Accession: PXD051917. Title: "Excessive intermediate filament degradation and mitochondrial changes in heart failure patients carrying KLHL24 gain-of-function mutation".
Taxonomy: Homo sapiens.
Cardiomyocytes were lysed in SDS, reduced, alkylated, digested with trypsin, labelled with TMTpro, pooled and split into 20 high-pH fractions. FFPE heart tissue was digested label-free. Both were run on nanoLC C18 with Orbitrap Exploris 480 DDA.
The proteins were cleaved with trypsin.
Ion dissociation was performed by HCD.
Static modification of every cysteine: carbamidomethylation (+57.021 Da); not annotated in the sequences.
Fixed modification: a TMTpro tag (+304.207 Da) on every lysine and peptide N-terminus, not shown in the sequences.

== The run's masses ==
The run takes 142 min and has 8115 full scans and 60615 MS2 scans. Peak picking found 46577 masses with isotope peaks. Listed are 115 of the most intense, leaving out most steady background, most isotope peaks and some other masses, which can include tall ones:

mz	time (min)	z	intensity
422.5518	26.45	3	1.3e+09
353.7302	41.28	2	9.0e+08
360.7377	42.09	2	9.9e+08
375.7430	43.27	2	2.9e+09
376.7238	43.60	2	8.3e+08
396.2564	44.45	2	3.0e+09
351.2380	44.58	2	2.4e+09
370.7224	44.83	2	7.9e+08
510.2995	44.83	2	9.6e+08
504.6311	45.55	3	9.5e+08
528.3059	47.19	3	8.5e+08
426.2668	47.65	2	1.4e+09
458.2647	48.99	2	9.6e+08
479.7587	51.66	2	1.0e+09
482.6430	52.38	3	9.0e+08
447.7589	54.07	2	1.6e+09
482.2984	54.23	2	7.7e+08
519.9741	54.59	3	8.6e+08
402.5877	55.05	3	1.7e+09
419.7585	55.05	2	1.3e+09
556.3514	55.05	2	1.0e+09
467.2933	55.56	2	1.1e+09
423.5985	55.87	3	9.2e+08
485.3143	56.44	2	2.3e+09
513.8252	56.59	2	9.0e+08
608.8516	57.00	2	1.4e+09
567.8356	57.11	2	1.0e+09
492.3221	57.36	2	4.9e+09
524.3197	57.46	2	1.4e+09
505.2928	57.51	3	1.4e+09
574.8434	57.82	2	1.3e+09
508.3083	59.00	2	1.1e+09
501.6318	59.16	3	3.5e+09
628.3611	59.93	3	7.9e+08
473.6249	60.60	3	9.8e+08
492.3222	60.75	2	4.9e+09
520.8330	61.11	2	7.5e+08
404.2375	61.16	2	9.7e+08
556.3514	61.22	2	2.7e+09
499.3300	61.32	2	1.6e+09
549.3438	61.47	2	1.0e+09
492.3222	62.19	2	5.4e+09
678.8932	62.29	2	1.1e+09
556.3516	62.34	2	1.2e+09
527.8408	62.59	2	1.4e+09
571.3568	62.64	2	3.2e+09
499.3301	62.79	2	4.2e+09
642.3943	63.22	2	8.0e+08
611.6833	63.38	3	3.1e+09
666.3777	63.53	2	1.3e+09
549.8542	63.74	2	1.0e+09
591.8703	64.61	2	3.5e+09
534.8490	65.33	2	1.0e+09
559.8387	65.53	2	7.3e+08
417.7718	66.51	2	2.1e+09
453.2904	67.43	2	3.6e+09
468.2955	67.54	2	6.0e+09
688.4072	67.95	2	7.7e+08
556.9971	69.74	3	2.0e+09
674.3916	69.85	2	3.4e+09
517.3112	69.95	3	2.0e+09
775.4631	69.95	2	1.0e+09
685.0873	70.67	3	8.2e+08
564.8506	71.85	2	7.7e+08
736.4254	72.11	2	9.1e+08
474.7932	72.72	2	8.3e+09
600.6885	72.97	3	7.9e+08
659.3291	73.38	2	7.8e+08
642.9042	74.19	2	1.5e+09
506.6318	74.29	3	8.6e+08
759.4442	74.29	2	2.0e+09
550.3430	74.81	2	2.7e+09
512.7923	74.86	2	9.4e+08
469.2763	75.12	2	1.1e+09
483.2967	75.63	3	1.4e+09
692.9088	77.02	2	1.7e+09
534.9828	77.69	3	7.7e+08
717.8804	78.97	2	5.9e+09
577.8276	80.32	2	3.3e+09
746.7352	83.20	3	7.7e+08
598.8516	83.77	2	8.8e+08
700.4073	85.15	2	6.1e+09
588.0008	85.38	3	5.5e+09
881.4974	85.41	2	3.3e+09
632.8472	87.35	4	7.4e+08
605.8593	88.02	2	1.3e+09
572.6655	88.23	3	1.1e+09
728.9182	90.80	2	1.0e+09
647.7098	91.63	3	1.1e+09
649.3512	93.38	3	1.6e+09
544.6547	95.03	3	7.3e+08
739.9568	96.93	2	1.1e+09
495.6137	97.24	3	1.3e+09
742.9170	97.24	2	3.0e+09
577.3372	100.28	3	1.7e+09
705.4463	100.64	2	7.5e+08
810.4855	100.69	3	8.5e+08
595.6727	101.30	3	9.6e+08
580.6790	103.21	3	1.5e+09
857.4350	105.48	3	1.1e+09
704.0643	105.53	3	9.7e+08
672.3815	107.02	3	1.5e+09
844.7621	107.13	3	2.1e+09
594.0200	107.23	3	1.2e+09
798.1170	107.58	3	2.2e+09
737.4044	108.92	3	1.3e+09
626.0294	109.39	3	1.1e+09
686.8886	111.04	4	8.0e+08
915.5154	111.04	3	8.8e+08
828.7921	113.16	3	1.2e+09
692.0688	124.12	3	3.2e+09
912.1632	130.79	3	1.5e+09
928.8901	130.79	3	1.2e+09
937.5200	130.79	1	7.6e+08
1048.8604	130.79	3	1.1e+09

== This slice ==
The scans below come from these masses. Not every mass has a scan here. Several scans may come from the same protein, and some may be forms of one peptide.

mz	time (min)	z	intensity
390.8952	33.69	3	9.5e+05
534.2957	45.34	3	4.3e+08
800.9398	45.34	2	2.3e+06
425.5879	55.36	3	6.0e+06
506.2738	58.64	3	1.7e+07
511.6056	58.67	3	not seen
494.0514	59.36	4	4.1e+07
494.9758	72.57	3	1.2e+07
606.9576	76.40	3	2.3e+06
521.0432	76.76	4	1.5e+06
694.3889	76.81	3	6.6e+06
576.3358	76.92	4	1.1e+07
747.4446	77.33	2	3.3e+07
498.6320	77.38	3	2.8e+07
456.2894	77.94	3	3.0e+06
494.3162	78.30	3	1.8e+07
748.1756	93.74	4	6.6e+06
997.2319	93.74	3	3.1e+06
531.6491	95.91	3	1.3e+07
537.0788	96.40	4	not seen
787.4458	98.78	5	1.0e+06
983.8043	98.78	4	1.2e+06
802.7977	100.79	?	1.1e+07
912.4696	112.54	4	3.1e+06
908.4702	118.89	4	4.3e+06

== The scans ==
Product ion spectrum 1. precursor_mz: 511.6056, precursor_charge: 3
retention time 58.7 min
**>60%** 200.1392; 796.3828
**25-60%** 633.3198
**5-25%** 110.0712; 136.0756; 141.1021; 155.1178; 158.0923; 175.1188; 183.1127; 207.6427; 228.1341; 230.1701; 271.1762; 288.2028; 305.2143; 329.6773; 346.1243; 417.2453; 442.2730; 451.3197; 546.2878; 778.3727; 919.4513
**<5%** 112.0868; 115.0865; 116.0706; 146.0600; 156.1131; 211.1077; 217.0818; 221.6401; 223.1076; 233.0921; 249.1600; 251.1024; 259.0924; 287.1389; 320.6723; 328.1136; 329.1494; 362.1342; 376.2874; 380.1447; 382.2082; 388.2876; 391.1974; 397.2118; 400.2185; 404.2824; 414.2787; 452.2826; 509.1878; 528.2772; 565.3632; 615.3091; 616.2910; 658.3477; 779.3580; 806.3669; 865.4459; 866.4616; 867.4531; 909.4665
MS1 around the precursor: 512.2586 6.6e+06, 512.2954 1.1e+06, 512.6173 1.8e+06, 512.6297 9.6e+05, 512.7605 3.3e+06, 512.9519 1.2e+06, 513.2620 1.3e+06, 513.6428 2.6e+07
ID: HTDYM(+15.99)NK
ID confidence: 45%
Alternatives: HEM(+15.99)LREELR, probability 5%
Assignments for the leading candidate: y(1) = 451.32, y(2) = 565.36, b(1) = 442.27, b(1) 2+ = 221.64, b(3) = 658.35, b(3) 2+ = 329.68, b(3)-H2O 2+ = 320.67, a(1) = 414.28, Imm-H = 110.07, Imm-Y = 136.08, tag ion = 305.21

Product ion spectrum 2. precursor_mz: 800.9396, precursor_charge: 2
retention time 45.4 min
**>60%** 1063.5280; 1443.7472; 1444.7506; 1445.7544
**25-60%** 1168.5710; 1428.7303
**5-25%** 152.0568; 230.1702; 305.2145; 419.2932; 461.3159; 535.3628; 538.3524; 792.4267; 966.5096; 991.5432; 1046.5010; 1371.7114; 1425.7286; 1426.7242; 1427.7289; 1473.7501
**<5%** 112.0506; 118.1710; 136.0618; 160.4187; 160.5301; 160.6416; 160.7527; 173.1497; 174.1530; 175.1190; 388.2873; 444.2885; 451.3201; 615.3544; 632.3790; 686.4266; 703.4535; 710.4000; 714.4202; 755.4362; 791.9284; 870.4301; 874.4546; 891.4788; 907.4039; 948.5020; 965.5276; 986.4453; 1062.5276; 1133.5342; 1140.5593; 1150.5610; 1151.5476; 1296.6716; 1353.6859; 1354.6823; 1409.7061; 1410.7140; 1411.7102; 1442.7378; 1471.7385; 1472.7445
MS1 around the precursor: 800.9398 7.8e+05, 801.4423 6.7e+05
ID: RGNVCGDSK
ID confidence: 99%
Alternatives: none
Assignments: y(1) = 451.32, y(2) = 538.35, y(4) = 710.40, y(5) = 870.43, y(8) = 1140.56, b(1) = 461.32, b(3) = 632.38, b(5) = 891.48, b(6) = 948.50, b(7) = 1063.53, b(8) = 1150.56, b(3)-NH3 = 615.35, b(4)-NH3 = 714.42, b(5)-NH3 = 874.45, b(7)-NH3 = 1046.50, b(8)-NH3 = 1133.53, p-H2O 2+ = 791.93, p-NH3 2+ = 792.43, tag ion = 305.21

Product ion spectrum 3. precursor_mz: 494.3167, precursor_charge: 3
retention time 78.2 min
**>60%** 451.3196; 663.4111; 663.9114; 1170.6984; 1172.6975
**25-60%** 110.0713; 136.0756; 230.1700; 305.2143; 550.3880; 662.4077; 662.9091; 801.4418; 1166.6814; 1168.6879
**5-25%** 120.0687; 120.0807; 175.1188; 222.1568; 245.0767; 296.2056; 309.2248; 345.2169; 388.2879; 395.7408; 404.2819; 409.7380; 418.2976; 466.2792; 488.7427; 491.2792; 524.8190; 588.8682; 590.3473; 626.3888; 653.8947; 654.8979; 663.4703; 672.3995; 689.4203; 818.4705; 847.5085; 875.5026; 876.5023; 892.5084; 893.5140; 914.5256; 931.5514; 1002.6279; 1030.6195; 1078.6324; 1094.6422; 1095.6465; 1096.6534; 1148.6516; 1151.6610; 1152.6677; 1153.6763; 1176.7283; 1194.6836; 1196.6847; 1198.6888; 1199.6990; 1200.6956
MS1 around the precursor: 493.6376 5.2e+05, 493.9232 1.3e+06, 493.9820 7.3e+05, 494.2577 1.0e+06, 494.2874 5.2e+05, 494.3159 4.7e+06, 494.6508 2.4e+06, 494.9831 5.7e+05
ID: LRDELVK
ID confidence: 99%
Alternatives: none
Assignments: y(1) = 451.32, y(2) = 550.39, y(3) = 663.47, b(1) = 418.30, b(3) = 689.42, b(3) 2+ = 345.22, b(4) = 818.47, b(4) 2+ = 409.74, b(5) = 931.55, b(5) 2+ = 466.28, b(6) = 1030.62, b(3)-NH3 = 672.40, b(4)-NH3 = 801.44, b(5)-NH3 = 914.53, a(6) = 1002.63, tag ion = 305.21

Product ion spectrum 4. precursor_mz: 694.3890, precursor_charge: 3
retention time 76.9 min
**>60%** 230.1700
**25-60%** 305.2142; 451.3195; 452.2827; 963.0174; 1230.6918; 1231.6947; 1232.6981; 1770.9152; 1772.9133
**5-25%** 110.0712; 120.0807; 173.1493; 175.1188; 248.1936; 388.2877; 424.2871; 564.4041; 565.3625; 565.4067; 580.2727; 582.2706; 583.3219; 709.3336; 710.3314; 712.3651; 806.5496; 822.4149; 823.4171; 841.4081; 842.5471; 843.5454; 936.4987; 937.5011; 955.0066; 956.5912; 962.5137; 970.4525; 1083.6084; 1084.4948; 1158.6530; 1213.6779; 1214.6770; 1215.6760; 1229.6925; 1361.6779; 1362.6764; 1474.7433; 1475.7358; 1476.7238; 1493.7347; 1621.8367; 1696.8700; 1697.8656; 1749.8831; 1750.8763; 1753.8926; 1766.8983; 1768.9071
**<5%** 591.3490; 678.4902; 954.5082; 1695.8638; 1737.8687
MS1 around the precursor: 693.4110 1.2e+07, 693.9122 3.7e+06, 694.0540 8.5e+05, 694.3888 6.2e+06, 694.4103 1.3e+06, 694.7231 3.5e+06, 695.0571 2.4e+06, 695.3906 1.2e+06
ID: FMEEENKNK
ID confidence: 99%
Alternatives: none
Assignments: y(1) = 451.32, y(2) = 565.36, b(1) = 452.28, b(2) = 583.32, b(3) = 712.37, b(4) = 841.41, b(5) = 970.45, b(6) = 1084.49, a(1) = 424.29, Imm-F = 120.08, tag ion = 305.21

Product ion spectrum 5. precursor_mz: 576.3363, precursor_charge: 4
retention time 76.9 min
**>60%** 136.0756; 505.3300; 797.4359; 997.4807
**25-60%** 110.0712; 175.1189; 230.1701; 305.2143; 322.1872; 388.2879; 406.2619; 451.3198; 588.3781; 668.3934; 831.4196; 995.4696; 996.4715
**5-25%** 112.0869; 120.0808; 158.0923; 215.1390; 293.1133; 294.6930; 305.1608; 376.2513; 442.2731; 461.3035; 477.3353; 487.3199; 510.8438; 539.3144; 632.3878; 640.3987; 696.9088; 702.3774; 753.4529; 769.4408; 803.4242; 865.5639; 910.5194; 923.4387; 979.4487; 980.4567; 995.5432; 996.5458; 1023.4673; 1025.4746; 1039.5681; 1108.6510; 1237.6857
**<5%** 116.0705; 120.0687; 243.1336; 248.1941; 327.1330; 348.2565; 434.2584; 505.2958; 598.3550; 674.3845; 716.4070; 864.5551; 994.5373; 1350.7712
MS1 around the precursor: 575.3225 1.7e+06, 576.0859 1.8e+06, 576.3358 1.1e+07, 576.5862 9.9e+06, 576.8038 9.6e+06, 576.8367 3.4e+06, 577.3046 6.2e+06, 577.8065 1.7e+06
ID: TVYELENEKHK
ID confidence: 99%
Alternatives: none
Assignments: y(1) = 451.32, y(2) = 588.38, y(2) 2+ = 294.69, y(3) 2+ = 510.84, y(5) 2+ = 632.39, y(6) 2+ = 696.91, y(7) 2+ = 753.45, b(1) = 406.26, b(2) = 505.33, b(3) = 668.39, b(4) = 797.44, b(5) = 910.52, b(6) = 1039.57, b(2)-H2O = 487.32, a(2) = 477.34, a(3) = 640.40, a(4) = 769.44, int. EL-CO = 215.14, int. EL = 243.13, int. YE = 293.11, Imm-H = 110.07, Imm-Y = 136.08, tag ion = 305.21

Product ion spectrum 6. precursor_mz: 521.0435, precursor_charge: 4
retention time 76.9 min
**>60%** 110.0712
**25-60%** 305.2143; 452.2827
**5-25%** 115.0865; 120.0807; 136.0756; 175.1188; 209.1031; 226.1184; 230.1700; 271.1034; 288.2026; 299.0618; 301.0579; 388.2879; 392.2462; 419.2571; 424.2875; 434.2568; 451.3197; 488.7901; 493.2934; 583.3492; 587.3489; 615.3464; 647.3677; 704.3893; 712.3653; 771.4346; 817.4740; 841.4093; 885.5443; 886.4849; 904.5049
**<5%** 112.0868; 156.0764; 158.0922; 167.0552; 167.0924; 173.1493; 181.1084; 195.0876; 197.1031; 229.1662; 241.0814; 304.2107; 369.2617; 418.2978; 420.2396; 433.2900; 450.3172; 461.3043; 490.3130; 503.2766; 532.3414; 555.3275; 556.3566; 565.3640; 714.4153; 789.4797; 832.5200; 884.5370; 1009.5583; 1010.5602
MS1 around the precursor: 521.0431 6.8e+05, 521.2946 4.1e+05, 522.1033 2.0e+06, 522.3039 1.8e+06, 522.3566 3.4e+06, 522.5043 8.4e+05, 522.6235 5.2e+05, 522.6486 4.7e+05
The same neutral mass as scan 4, in a different charge state and at about the same time. Shared peaks include scan 4's b(1), b(3), b(4), y(1) and y(2).
ID: FMEEENKNK
ID confidence: 99%
Alternatives: none
Assignments: y(1) = 451.32, y(2) = 565.36, y(4) 2+ = 556.36, b(1) = 452.28, b(3) = 712.37, b(4) = 841.41, a(1) = 424.29, a(2) = 555.33, Imm-F = 120.08, tag ion = 305.21

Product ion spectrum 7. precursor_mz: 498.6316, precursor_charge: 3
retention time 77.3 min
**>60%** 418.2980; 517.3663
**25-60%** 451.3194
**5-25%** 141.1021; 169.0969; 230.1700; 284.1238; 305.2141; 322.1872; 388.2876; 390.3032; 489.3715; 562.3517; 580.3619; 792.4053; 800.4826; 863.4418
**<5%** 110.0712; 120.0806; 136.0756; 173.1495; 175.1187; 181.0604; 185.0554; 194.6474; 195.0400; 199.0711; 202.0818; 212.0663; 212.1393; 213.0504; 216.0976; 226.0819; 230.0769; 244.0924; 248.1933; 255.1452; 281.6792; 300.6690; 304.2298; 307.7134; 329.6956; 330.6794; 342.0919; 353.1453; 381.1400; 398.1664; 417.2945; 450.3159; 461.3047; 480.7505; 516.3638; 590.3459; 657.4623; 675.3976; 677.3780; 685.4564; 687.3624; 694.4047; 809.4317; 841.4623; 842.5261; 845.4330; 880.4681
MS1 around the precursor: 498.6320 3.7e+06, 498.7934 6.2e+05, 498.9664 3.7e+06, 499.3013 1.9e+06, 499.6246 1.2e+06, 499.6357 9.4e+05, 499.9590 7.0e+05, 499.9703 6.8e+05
ID: LVPADNEK
ID confidence: 99%
Alternatives: none
Assignments: y(1) = 451.32, y(2) = 580.36, y(3) = 694.40, y(4) = 809.43, y(5) = 880.47, b(1) = 418.30, b(2) = 517.37, b(4) = 685.46, b(5) = 800.48, y(2)-H2O = 562.35, y(2)-H2O 2+ = 281.68, y(3)-NH3 = 677.38, y(4)-NH3 = 792.41, y(5)-NH3 = 863.44, y(6)-NH3 2+ = 480.75, a(1) = 390.30, a(2) = 489.37, a(4) = 657.46, int. PA-CO = 141.10, int. PA = 169.10, int. DN-CO = 202.08, int. NE-CO = 216.10, int. NE-H2O = 226.08, int. DN = 230.08, int. NE = 244.09, int. PAD = 284.12, int. PADN = 398.17, tag ion = 305.21

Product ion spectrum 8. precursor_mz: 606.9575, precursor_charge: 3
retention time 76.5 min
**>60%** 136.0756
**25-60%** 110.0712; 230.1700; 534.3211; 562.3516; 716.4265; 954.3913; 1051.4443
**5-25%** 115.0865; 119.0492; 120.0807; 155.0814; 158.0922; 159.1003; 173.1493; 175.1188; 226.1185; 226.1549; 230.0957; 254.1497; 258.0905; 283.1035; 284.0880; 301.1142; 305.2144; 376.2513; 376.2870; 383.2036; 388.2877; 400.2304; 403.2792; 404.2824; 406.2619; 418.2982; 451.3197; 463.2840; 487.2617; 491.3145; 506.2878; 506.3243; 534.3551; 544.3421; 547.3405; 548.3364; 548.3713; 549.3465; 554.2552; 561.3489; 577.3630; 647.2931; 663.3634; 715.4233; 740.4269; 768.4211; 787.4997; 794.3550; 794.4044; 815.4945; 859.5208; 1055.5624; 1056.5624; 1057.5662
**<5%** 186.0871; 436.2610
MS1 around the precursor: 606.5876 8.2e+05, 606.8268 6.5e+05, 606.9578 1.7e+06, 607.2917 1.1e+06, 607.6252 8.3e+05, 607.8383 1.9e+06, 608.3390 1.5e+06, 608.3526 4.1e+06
ID: TGAAYPCFCSPQR
ID confidence: 99%
Alternatives: none
Assignments: y(1) = 175.12, y(3) = 400.23, y(4) = 487.26, y(5) = 647.29, y(6) = 794.36, y(7) = 954.39, y(8) = 1051.44, b(1) = 406.26, b(2) = 463.28, b(3) = 534.32, b(5) = 768.42, y(1)-NH3 = 158.09, y(3)-NH3 = 383.20, a(3) = 506.32, a(5) = 740.43, Imm-F = 120.08, Imm-Y = 136.08, tag ion = 305.21

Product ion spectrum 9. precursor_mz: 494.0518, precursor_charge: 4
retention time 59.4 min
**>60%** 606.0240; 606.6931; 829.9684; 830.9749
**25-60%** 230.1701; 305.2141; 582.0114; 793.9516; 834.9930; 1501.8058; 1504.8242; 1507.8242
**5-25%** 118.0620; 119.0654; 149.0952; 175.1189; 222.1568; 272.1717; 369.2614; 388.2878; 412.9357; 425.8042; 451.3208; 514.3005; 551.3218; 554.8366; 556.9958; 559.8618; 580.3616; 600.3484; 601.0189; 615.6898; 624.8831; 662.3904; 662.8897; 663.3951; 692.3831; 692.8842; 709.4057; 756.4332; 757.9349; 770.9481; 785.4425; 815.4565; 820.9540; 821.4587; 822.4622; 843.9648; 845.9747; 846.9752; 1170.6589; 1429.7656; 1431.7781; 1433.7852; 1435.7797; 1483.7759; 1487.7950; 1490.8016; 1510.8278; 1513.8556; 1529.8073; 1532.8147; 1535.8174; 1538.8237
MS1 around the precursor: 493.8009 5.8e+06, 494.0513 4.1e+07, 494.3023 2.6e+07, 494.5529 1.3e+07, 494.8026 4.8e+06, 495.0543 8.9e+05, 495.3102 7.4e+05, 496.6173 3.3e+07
ID: KLREEEEK
ID confidence: 75%
Alternatives: none
Assignments: y(1) = 451.32, y(2) = 580.36, y(3) = 709.41, b(1) 2+ = 369.26, b(2) 2+ = 425.80, y(3)-NH3 = 692.38, b(4)-NH3 2+ = 559.86, tag ion = 305.21

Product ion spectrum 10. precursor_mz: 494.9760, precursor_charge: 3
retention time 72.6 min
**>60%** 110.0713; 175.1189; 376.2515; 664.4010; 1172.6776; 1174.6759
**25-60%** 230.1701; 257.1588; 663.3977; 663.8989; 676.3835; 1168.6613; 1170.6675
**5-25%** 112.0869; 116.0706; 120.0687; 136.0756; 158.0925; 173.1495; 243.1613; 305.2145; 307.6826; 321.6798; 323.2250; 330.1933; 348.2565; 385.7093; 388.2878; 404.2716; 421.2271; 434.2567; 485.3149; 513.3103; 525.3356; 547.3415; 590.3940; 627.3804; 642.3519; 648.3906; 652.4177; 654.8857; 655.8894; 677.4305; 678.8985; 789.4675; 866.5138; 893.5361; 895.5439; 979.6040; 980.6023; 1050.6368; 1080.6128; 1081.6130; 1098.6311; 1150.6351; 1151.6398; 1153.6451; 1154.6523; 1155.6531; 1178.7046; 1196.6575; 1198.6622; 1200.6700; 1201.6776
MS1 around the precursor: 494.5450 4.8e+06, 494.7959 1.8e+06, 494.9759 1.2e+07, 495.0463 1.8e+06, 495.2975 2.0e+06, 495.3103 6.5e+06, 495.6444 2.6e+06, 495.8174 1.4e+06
ID: ELELSKR
ID confidence: 90%
Alternatives: none
Assignments: y(1) = 175.12, y(4) 2+ = 404.27, y(6) 2+ = 525.34, b(1) = 434.26, b(2) = 547.34, b(3) = 676.38, b(4) = 789.47, y(1)-NH3 = 158.09, y(2)-NH3 = 590.39, y(3)-NH3 = 677.43, a(3) = 648.39, Imm-R-NH3 = 112.09, tag ion = 305.21

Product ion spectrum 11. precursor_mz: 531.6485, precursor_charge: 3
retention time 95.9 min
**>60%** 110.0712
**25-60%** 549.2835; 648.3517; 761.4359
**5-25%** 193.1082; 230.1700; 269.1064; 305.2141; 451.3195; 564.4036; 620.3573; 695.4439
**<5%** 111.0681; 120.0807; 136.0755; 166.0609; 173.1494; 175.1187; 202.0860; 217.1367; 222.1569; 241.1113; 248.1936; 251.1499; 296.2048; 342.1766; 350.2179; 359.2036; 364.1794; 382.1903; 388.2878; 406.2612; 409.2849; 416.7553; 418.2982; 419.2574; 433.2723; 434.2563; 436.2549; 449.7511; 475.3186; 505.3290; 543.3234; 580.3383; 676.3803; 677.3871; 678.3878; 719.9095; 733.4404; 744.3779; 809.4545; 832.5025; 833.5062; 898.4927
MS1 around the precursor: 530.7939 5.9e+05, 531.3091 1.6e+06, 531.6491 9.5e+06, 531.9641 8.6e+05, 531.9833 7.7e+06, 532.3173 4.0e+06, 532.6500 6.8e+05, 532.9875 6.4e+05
ID: EDVIHMLK
ID confidence: 99%
Alternatives: none
Assignments: y(1) = 451.32, y(2) = 564.40, y(3) = 695.44, y(4) = 832.50, y(4) 2+ = 416.76, b(1) = 434.26, b(2) = 549.28, b(3) = 648.35, b(4) = 761.44, b(5) = 898.49, b(5) 2+ = 449.75, a(1) = 406.26, a(3) = 620.36, a(4) = 733.44, int. HM-CO = 241.11, int. IH = 251.15, int. HM = 269.11, int. VIH = 350.22, int. IHM = 382.19, Imm-H = 110.07, tag ion = 305.21, y(4) isotope = 833.51

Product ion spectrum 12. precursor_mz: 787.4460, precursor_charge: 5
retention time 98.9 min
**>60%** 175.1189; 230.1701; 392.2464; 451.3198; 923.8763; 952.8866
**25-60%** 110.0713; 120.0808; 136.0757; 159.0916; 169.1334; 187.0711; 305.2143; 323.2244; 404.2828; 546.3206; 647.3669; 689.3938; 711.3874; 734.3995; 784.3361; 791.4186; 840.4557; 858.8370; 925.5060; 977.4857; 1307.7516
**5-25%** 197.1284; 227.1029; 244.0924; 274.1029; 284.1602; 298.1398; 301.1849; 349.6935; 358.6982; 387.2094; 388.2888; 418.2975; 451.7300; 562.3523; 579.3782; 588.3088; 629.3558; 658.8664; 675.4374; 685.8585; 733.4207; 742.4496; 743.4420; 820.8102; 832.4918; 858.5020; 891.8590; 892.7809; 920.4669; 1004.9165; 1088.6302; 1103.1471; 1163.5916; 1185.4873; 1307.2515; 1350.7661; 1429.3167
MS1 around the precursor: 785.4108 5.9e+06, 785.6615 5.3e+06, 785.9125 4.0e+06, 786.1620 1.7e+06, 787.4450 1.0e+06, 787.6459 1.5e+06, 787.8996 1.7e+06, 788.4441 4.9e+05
ID: SPGTSGEGVSPVITVRPVNVTAEKEVSTGTVLR picked at isotope +1
ID confidence: 90%
Alternatives: none
Assignments: y(1) = 175.12, y(7) = 733.42, y(8) = 832.49, y(20) 3+ = 820.81, y(21) 3+ = 858.50, y(23) 3+ = 923.88, y(24) 3+ = 952.89, y(26) 3+ = 1004.92, b(1) = 392.25, b(3) = 546.32, b(4) = 647.37, b(5) = 734.40, b(6) = 791.42, b(7) = 920.47, b(8) = 977.49, b(10) = 1163.59, y(7)-NH3 2+ = 358.70, b(4)-H2O = 629.36, int. GEG = 244.09, int. SGE = 274.10, int. VSP = 284.16, tag ion = 305.21, y(21) 3+ isotope = 858.84

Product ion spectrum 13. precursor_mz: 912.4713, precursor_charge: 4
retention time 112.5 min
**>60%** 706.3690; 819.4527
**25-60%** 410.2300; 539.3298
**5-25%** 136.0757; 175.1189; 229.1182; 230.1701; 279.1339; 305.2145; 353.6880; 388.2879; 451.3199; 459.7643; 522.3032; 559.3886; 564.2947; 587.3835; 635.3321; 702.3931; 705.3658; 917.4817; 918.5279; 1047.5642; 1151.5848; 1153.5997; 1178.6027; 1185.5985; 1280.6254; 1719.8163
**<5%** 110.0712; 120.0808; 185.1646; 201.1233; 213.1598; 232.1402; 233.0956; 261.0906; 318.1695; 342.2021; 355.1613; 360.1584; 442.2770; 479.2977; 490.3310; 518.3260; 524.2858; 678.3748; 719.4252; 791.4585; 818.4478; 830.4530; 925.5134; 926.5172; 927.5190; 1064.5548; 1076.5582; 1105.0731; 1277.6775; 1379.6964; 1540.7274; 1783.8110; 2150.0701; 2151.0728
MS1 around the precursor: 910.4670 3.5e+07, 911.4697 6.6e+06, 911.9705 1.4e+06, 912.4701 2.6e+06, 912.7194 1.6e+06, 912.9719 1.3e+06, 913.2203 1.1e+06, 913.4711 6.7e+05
ID: SGDAAIVEMVPGKPM(+15.99)CVESFSQYPPLGR
ID confidence: 99%
Alternatives: none
Assignments: y(1) = 175.12, y(2) = 232.14, y(4) = 442.28, y(5) = 539.33, y(6) = 702.39, y(7) = 830.45, y(8) = 917.48, y(9) = 1064.55, y(10) = 1151.58, y(11) = 1280.63, y(12) = 1379.70, y(15) = 1783.81, y(18) 2+ = 1185.60, b(3) = 564.29, b(4) = 635.33, b(5) = 706.37, b(6) = 819.45, b(7) = 918.53, b(8) = 1047.56, b(9) = 1178.60, b(10) = 1277.68, y(5)-NH3 = 522.30, y(15)-CH4SO = 1719.82, y(18)-CH4SO 2+ = 1153.60, a(5) = 678.37, a(6) = 791.46, int. IV-CO = 185.16, int. VE-CO = 201.12, int. IV = 213.16, int. VE = 229.12, int. EM-CO = 233.10, int. EM = 261.09, int. IVE = 342.20, int. VEM = 360.16, int. GK = 490.33, int. PGK = 587.38, Imm-F = 120.08, Imm-Y = 136.08, tag ion = 305.21

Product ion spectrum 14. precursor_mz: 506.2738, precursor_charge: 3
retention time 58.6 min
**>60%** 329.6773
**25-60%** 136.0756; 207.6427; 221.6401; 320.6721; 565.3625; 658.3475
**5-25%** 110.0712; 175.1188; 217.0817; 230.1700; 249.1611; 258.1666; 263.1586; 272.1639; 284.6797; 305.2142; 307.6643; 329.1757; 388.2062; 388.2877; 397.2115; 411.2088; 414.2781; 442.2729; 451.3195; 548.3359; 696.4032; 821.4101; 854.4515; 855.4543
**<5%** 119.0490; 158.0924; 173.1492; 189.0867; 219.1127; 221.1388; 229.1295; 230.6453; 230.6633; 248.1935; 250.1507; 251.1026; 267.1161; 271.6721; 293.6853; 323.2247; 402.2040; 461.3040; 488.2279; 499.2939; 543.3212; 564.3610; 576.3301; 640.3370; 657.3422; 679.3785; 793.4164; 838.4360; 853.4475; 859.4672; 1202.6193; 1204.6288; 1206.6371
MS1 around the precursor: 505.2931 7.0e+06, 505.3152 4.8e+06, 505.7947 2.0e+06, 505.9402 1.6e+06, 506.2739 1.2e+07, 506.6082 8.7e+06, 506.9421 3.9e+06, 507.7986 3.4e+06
ID: HTDYMNK
ID confidence: 99%
Alternatives: none
Assignments: y(1) = 451.32, y(2) = 565.36, y(3) = 696.40, y(4) = 859.47, b(1) = 442.27, b(1) 2+ = 221.64, b(2) = 543.32, b(2) 2+ = 272.16, b(3) = 658.35, b(3) 2+ = 329.68, b(4) = 821.41, b(4) 2+ = 411.21, y(2)-NH3 = 548.34, y(3)-NH3 = 679.38, b(2)-H2O 2+ = 263.16, b(3)-H2O = 640.34, b(3)-H2O 2+ = 320.67, b(4)-H2O 2+ = 402.20, a(1) = 414.28, a(4) = 793.42, int. TD-CO = 189.09, int. TD = 217.08, Imm-H = 110.07, Imm-Y = 136.08, tag ion = 305.21

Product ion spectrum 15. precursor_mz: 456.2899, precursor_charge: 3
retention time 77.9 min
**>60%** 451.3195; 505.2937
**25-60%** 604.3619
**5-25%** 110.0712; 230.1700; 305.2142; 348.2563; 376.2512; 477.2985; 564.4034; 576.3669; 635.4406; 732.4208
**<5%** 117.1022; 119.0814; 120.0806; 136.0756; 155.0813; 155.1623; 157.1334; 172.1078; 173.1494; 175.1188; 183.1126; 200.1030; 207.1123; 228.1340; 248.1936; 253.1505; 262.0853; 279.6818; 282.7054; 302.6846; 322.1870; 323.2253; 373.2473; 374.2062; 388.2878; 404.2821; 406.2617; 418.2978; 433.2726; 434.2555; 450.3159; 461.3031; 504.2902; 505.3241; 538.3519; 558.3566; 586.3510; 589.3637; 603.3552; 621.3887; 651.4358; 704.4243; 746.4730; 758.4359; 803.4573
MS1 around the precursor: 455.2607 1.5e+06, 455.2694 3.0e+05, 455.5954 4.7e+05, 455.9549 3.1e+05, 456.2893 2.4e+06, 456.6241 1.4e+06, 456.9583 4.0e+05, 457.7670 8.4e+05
ID: AEVQALK
ID confidence: 99%
Alternatives: none
Assignments: y(1) = 451.32, y(2) = 564.40, y(2) 2+ = 282.71, y(3) = 635.44, b(1) = 376.25, b(2) = 505.29, b(3) = 604.36, b(4) = 732.42, b(5) = 803.46, y(4)-NH3 = 746.47, b(3)-H2O = 586.35, a(1) = 348.26, a(2) = 477.30, a(3) = 576.37, a(4) = 704.42, int. QA-CO = 172.11, int. QA = 200.10, int. VQ = 228.13, tag ion = 305.21

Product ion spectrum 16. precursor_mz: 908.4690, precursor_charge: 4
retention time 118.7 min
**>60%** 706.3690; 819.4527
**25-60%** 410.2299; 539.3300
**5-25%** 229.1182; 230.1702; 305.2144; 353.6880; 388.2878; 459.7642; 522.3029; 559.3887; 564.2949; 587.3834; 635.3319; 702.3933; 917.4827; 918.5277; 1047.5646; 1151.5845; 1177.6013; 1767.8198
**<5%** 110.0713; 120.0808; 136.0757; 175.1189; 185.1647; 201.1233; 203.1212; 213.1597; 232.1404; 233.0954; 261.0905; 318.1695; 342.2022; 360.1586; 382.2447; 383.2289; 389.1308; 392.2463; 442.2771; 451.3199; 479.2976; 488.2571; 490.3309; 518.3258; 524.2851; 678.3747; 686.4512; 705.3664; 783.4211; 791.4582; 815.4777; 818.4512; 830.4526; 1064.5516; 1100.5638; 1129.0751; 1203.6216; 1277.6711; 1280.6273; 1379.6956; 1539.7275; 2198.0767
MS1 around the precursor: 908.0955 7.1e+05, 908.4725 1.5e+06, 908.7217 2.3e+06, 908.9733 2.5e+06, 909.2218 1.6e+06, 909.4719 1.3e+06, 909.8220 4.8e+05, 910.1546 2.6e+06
Compared with scan 13, this peptide measures about 16.01 Da lighter. The peaks in common include that scan's y(5), y(6), y(7), y(8), y(9), y(10), y(11) and y(12). Moved by the same mass, divided by the ion's charge: scan 13's y(15) to 1767.82, y(18) 2+ to 1177.60.
ID: SGDAAIVEMVPGKPMCVESFSQYPPLGR
ID confidence: 99%
Alternatives: none
Assignments: y(1) = 175.12, y(2) = 232.14, y(4) = 442.28, y(5) = 539.33, y(6) = 702.39, y(7) = 830.45, y(8) = 917.48, y(9) = 1064.55, y(10) = 1151.58, y(11) = 1280.63, y(12) = 1379.70, y(13) = 1539.73, y(15) = 1767.82, y(16) 2+ = 1100.56, y(17) 2+ = 1129.08, y(18) 2+ = 1177.60, b(1) = 392.25, b(3) = 564.29, b(4) = 635.33, b(5) = 706.37, b(6) = 819.45, b(7) = 918.53, b(8) = 1047.56, b(10) = 1277.67, y(5)-NH3 = 522.30, a(5) = 678.37, a(6) = 791.46, int. IV-CO = 185.16, int. VE-CO = 201.12, int. IV = 213.16, int. VE = 229.12, int. EM-CO = 233.10, int. EM = 261.09, int. IVE = 342.20, int. VEM = 360.16, int. PMC = 389.13, int. GK = 490.33, int. PGK = 587.38, int. VPGK = 686.45, int. PGKPM = 815.48, Imm-F = 120.08, Imm-Y = 136.08, tag ion = 305.21

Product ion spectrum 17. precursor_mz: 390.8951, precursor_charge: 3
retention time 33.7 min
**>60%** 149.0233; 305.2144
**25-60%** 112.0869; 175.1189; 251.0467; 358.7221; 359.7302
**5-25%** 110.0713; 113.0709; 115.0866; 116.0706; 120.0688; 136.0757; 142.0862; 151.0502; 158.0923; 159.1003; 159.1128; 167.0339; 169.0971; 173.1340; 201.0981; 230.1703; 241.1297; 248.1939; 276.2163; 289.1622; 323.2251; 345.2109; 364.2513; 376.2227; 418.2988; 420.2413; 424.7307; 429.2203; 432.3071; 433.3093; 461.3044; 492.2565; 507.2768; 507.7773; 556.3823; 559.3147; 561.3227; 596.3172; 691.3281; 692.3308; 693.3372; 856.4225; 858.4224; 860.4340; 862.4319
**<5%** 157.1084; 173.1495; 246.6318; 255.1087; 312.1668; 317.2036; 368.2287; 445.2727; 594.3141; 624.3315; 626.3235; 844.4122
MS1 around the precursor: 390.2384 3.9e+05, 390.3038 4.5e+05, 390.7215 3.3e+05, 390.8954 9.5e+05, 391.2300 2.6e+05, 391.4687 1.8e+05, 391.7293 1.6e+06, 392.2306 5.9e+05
ID: unidentified

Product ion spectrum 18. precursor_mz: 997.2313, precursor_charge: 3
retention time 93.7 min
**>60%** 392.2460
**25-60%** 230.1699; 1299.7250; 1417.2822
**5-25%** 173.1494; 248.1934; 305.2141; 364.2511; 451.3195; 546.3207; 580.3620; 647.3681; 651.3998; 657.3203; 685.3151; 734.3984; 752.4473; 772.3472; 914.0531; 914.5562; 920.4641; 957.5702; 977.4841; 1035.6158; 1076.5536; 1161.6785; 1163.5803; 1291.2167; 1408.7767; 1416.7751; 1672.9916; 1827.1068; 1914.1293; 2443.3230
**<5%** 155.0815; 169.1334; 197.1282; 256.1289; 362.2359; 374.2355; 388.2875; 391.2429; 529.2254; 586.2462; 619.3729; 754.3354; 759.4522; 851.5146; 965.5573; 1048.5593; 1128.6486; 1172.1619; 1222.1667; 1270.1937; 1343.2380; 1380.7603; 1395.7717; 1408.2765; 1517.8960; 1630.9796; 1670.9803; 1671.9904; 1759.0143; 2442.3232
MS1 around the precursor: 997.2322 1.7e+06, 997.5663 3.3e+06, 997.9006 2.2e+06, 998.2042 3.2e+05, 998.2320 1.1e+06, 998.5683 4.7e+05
ID: SPGTSGEGVSPVITVRPVNVTAEK
ID confidence: 99%
Alternatives: none
Assignments: y(1) = 451.32, y(2) = 580.36, y(3) = 651.40, y(4) = 752.45, y(5) = 851.51, y(6) = 965.56, y(8) = 1161.68, y(11) = 1517.90, y(11) 2+ = 759.45, y(12) = 1630.98, y(14) = 1827.11, y(14) 2+ = 914.05, y(15) = 1914.13, y(15) 2+ = 957.57, y(17) 2+ = 1035.62, y(19) 2+ = 1128.65, y(20) 2+ = 1172.16, y(23) 2+ = 1299.73, b(1) = 392.25, b(3) = 546.32, b(4) = 647.37, b(5) = 734.40, b(7) = 920.46, b(8) = 977.48, b(9) = 1076.55, b(10) = 1163.58, b(23) 2+ = 1270.19, y(23)-NH3 2+ = 1291.22, a(1) = 364.25, a(4) = 619.37, a(9) = 1048.56, int. PG = 155.08, int. PV-CO = 169.13, int. PV = 197.13, int. PGT = 256.13, int. PGTSGE = 529.23, tag ion = 305.21, y(14) 2+ isotope = 914.56

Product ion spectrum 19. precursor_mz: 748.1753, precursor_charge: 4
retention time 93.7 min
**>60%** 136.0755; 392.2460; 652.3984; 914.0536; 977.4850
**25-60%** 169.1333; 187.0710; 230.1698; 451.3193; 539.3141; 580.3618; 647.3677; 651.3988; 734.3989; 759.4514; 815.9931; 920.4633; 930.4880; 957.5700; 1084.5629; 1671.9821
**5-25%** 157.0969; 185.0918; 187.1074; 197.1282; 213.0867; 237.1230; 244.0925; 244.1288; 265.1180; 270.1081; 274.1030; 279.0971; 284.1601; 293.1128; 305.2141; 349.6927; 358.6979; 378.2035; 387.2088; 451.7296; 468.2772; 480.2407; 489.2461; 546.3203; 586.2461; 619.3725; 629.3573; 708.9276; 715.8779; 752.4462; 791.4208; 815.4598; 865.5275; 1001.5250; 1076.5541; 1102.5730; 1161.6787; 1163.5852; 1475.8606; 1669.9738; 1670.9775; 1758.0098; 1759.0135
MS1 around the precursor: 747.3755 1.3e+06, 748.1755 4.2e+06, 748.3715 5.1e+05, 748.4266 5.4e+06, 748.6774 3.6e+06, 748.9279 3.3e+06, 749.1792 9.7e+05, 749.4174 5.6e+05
The same neutral mass as scan 18, in a different charge state and at about the same time. Shared peaks include scan 18's y(1), y(2), y(3), y(4), y(8), y(11) 2+, y(14) 2+ and y(15) 2+.
ID: SPGTSGEGVSPVITVRPVNVTAEK
ID confidence: 99%
Alternatives: none
Assignments: y(1) = 451.32, y(2) = 580.36, y(3) = 651.40, y(4) = 752.45, y(8) = 1161.68, y(10) 2+ = 708.93, y(11) 2+ = 759.45, y(12) 2+ = 815.99, y(13) 2+ = 865.53, y(14) 2+ = 914.05, y(15) 2+ = 957.57, y(21) 3+ = 815.46, b(1) = 392.25, b(3) = 546.32, b(4) = 647.37, b(5) = 734.40, b(6) = 791.42, b(7) = 920.46, b(8) = 977.49, b(9) = 1076.55, b(10) = 1163.59, b(4)-H2O = 629.36, a(4) = 619.37, int. GV = 157.10, int. PV-CO = 169.13, int. SP = 185.09, int. GE = 187.07, int. VS = 187.11, int. PV = 197.13, int. GEG = 244.09, int. GVS = 244.13, int. SGE = 274.10, int. VSP = 284.16, tag ion = 305.21

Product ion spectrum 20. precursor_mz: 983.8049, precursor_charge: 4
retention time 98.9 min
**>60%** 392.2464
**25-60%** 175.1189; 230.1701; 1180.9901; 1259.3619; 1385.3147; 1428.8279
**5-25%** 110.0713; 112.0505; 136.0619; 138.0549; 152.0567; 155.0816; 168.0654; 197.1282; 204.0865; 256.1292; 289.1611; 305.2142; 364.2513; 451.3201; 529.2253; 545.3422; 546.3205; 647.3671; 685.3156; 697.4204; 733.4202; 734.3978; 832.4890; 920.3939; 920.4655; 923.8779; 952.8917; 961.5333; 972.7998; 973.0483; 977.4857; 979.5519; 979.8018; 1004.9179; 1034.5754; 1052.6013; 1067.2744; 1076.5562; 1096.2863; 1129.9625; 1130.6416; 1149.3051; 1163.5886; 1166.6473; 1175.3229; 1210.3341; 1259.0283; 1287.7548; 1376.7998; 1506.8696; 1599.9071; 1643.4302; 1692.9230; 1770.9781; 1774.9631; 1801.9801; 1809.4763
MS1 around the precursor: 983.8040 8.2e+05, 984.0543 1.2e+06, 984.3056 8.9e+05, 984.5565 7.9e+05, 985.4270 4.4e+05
Compared with scan 19, the neutral mass is about 942.52 Da heavier. The peaks in common include scan 19's b(1), b(3), b(4), b(5), b(7), b(8), b(9) and b(10). Shifted by that mass, divided by the ion's charge: scan 19's y(14) 2+ to 1385.31 (y(23) 2+ here), y(15) 2+ to 1428.83 (y(24) 2+ here).
ID: SPGTSGEGVSPVITVRPVNVTAEKEVSTGTVLR
ID confidence: 99%
Alternatives: none
Assignments: y(1) = 175.12, y(5) = 545.34, y(7) = 733.42, y(8) = 832.49, y(9) = 961.53, y(10) 2+ = 697.42, y(17) 2+ = 1052.60, y(18) 2+ = 1130.64, y(23) 2+ = 1385.31, y(23) 3+ = 923.88, y(24) 2+ = 1428.83, y(24) 3+ = 952.89, y(26) 2+ = 1506.87, y(26) 3+ = 1004.92, y(28) 2+ = 1599.91, y(29) 2+ = 1643.43, y(32) 2+ = 1770.98, y(32) 3+ = 1180.99, b(1) = 392.25, b(3) = 546.32, b(4) = 647.37, b(5) = 734.40, b(7) = 920.47, b(8) = 977.49, b(9) = 1076.56, b(10) = 1163.59, b(26) 3+ = 1067.27, b(27) 3+ = 1096.29, b(28) 3+ = 1129.96, y(10)-NH3 = 1376.80, a(1) = 364.25, p-NH3 4+ = 979.55, int. PG = 155.08, int. PV = 197.13, int. PGT = 256.13, int. PGTSGE = 529.23, tag ion = 305.21, p-NH3 4+ isotope = 979.80

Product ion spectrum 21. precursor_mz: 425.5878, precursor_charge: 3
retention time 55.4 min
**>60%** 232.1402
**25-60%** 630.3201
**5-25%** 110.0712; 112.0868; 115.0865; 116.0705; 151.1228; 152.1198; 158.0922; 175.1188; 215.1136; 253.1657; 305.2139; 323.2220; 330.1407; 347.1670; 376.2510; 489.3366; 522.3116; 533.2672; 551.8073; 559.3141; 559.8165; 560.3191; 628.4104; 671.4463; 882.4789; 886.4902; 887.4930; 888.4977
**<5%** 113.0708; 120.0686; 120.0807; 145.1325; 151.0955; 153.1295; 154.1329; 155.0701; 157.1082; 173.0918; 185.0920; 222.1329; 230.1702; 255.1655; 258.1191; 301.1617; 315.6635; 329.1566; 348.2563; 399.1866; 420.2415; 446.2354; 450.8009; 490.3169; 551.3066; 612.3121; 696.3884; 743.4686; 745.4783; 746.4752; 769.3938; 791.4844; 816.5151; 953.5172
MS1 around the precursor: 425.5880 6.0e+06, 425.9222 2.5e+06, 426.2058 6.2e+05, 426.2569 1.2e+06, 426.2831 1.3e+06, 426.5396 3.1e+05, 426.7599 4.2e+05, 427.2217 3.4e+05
ID: ALRPSVN(+0.98)GR
ID confidence: 99%
Alternatives: none
Assignments: y(1) = 175.12, y(2) = 232.14, y(3) = 347.17, y(4) = 446.24, y(5) = 533.27, y(6) = 630.32, y(6) 2+ = 315.66, b(1) = 376.25, b(2) = 489.34, b(3) 2+ = 323.22, b(7) 2+ = 522.31, y(1)-H2O = 157.11, y(1)-NH3 = 158.09, y(2)-NH3 = 215.11, y(3)-H2O = 329.16, y(3)-NH3 = 330.14, y(6)-H2O = 612.31, y(7)-NH3 = 769.39, y(8)-NH3 = 882.48, b(3)-NH3 = 628.41, a(1) = 348.26, int. PS = 185.09, int. PSVN(+0.98) = 399.19, Imm-R-NH3 = 112.09, tag ion = 305.21

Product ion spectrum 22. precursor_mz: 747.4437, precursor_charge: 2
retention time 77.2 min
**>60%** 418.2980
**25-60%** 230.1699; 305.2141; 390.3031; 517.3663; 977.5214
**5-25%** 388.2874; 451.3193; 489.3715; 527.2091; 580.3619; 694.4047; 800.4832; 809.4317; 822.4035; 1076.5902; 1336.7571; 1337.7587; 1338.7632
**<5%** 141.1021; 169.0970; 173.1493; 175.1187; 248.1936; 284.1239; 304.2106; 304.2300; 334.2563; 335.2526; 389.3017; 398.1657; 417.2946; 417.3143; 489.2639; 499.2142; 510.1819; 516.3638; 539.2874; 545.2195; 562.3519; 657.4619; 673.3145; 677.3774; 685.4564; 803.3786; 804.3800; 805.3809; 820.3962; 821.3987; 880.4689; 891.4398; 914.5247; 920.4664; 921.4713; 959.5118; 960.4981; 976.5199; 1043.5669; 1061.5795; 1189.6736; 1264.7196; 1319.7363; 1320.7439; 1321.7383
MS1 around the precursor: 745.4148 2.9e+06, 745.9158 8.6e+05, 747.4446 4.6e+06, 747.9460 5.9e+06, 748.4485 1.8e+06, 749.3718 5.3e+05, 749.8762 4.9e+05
Same neutral mass as scan 7, at another charge and at about the same time. Recurring here: that scan's b(2), b(4), b(5), y(1), y(2), y(3), y(4) and y(5).
ID: LVPADNEK
ID confidence: 99%
Alternatives: none
Assignments: y(1) = 451.32, y(2) = 580.36, y(3) = 694.40, y(4) = 809.43, y(5) = 880.47, y(6) = 977.52, y(6) 2+ = 489.26, y(7) = 1076.59, b(1) = 418.30, b(2) = 517.37, b(4) = 685.46, b(5) = 800.48, b(6) = 914.52, b(7) = 1043.57, y(2)-H2O = 562.35, y(3)-NH3 = 677.38, y(6)-H2O = 959.51, y(6)-NH3 = 960.50, a(1) = 390.30, a(2) = 489.37, a(4) = 657.46, int. PA-CO = 141.10, int. PA = 169.10, int. PAD = 284.12, int. PADN = 398.17, int. PADNE = 527.21, tag ion = 305.21

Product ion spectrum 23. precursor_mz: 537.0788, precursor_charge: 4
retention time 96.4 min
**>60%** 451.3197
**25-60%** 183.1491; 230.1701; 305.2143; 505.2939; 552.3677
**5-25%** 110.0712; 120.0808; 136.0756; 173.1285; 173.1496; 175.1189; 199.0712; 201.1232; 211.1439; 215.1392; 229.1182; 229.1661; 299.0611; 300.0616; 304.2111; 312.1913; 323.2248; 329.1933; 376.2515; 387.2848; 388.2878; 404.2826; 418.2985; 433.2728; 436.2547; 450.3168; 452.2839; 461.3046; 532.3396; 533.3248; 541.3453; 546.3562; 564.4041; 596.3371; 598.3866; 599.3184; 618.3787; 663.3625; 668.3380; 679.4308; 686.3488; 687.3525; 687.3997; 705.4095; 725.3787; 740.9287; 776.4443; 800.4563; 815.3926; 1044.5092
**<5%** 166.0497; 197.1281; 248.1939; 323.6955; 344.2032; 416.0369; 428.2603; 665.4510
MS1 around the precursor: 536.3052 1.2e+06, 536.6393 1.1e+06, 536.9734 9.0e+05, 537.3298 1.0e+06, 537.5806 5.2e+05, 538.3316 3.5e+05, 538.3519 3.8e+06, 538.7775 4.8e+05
ID: AELSLKDDLTK
ID confidence: 99%
Alternatives: none
Assignments: y(1) = 451.32, y(2) = 552.37, y(3) = 665.45, b(1) = 376.25, b(2) = 505.29, b(3) = 618.38, b(4) = 705.41, b(8) 2+ = 740.93, b(4)-H2O = 687.40, int. KDD = 663.36, int. LKDD = 776.44, tag ion = 305.21

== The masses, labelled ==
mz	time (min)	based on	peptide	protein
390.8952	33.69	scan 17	no label	-
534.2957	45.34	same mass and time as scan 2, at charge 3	RGNVCGDSK	EEF1A2
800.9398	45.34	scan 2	RGNVCGDSK	EEF1A2
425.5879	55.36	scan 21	ALRPSVN(+0.98)GR	FILIP1
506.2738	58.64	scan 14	HTDYMNK	FILIP1
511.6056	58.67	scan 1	HTDYM(+15.99)NK (only a guess)	FILIP1, if the peptide is right
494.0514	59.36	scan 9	KLREEEEK (uncertain)	FILIP1 (or a close relative), if the peptide is right
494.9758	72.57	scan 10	ELELSKR	FILIP1
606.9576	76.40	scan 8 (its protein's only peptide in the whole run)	TGAAYPCFCSPQR	EARS2 (rests on one peptide)
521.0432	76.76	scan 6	FMEEENKNK	FILIP1
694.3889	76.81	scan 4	FMEEENKNK	FILIP1
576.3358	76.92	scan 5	TVYELENEKHK	FILIP1
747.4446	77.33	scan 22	LVPADNEK	DLAT
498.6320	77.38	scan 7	LVPADNEK	DLAT
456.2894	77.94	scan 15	AEVQALK	FILIP1
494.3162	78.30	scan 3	LRDELVK	FILIP1
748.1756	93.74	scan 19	SPGTSGEGVSPVITVRPVNVTAEK	FILIP1
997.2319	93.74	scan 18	SPGTSGEGVSPVITVRPVNVTAEK	FILIP1
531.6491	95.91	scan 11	EDVIHMLK	FILIP1
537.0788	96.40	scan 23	AELSLKDDLTK	FILIP1
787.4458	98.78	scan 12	SPGTSGEGVSPVITVRPVNVTAEKEVSTGTVLR picked at isotope +1	FILIP1
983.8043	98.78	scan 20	SPGTSGEGVSPVITVRPVNVTAEKEVSTGTVLR	FILIP1
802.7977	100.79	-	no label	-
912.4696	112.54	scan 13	SGDAAIVEMVPGKPM(+15.99)CVESFSQYPPLGR	EEF1A2
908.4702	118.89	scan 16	SGDAAIVEMVPGKPMCVESFSQYPPLGR	EEF1A2

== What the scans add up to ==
- Scans 2, 13 and 16: 2 peptides of Elongation factor 1-alpha 2 (EEF1A2, Q05639). These scans cover residues 322-330 and 396-423 of its 463 residues.
- Scans 3, 4, 5, 6, 10, 11, 12, 14, 15, 18, 19, 20, 21 and 23: 11 peptides of Filamin-A-interacting protein 1 (FILIP1, Q7Z7B0). These scans cover residues 95-102, 179-196, 236-242, 490-500, 722-728, 755-763, 775-781, 785-793 and 1078-1110 of its 1213 residues. Scans 1 and 9 may belong here too.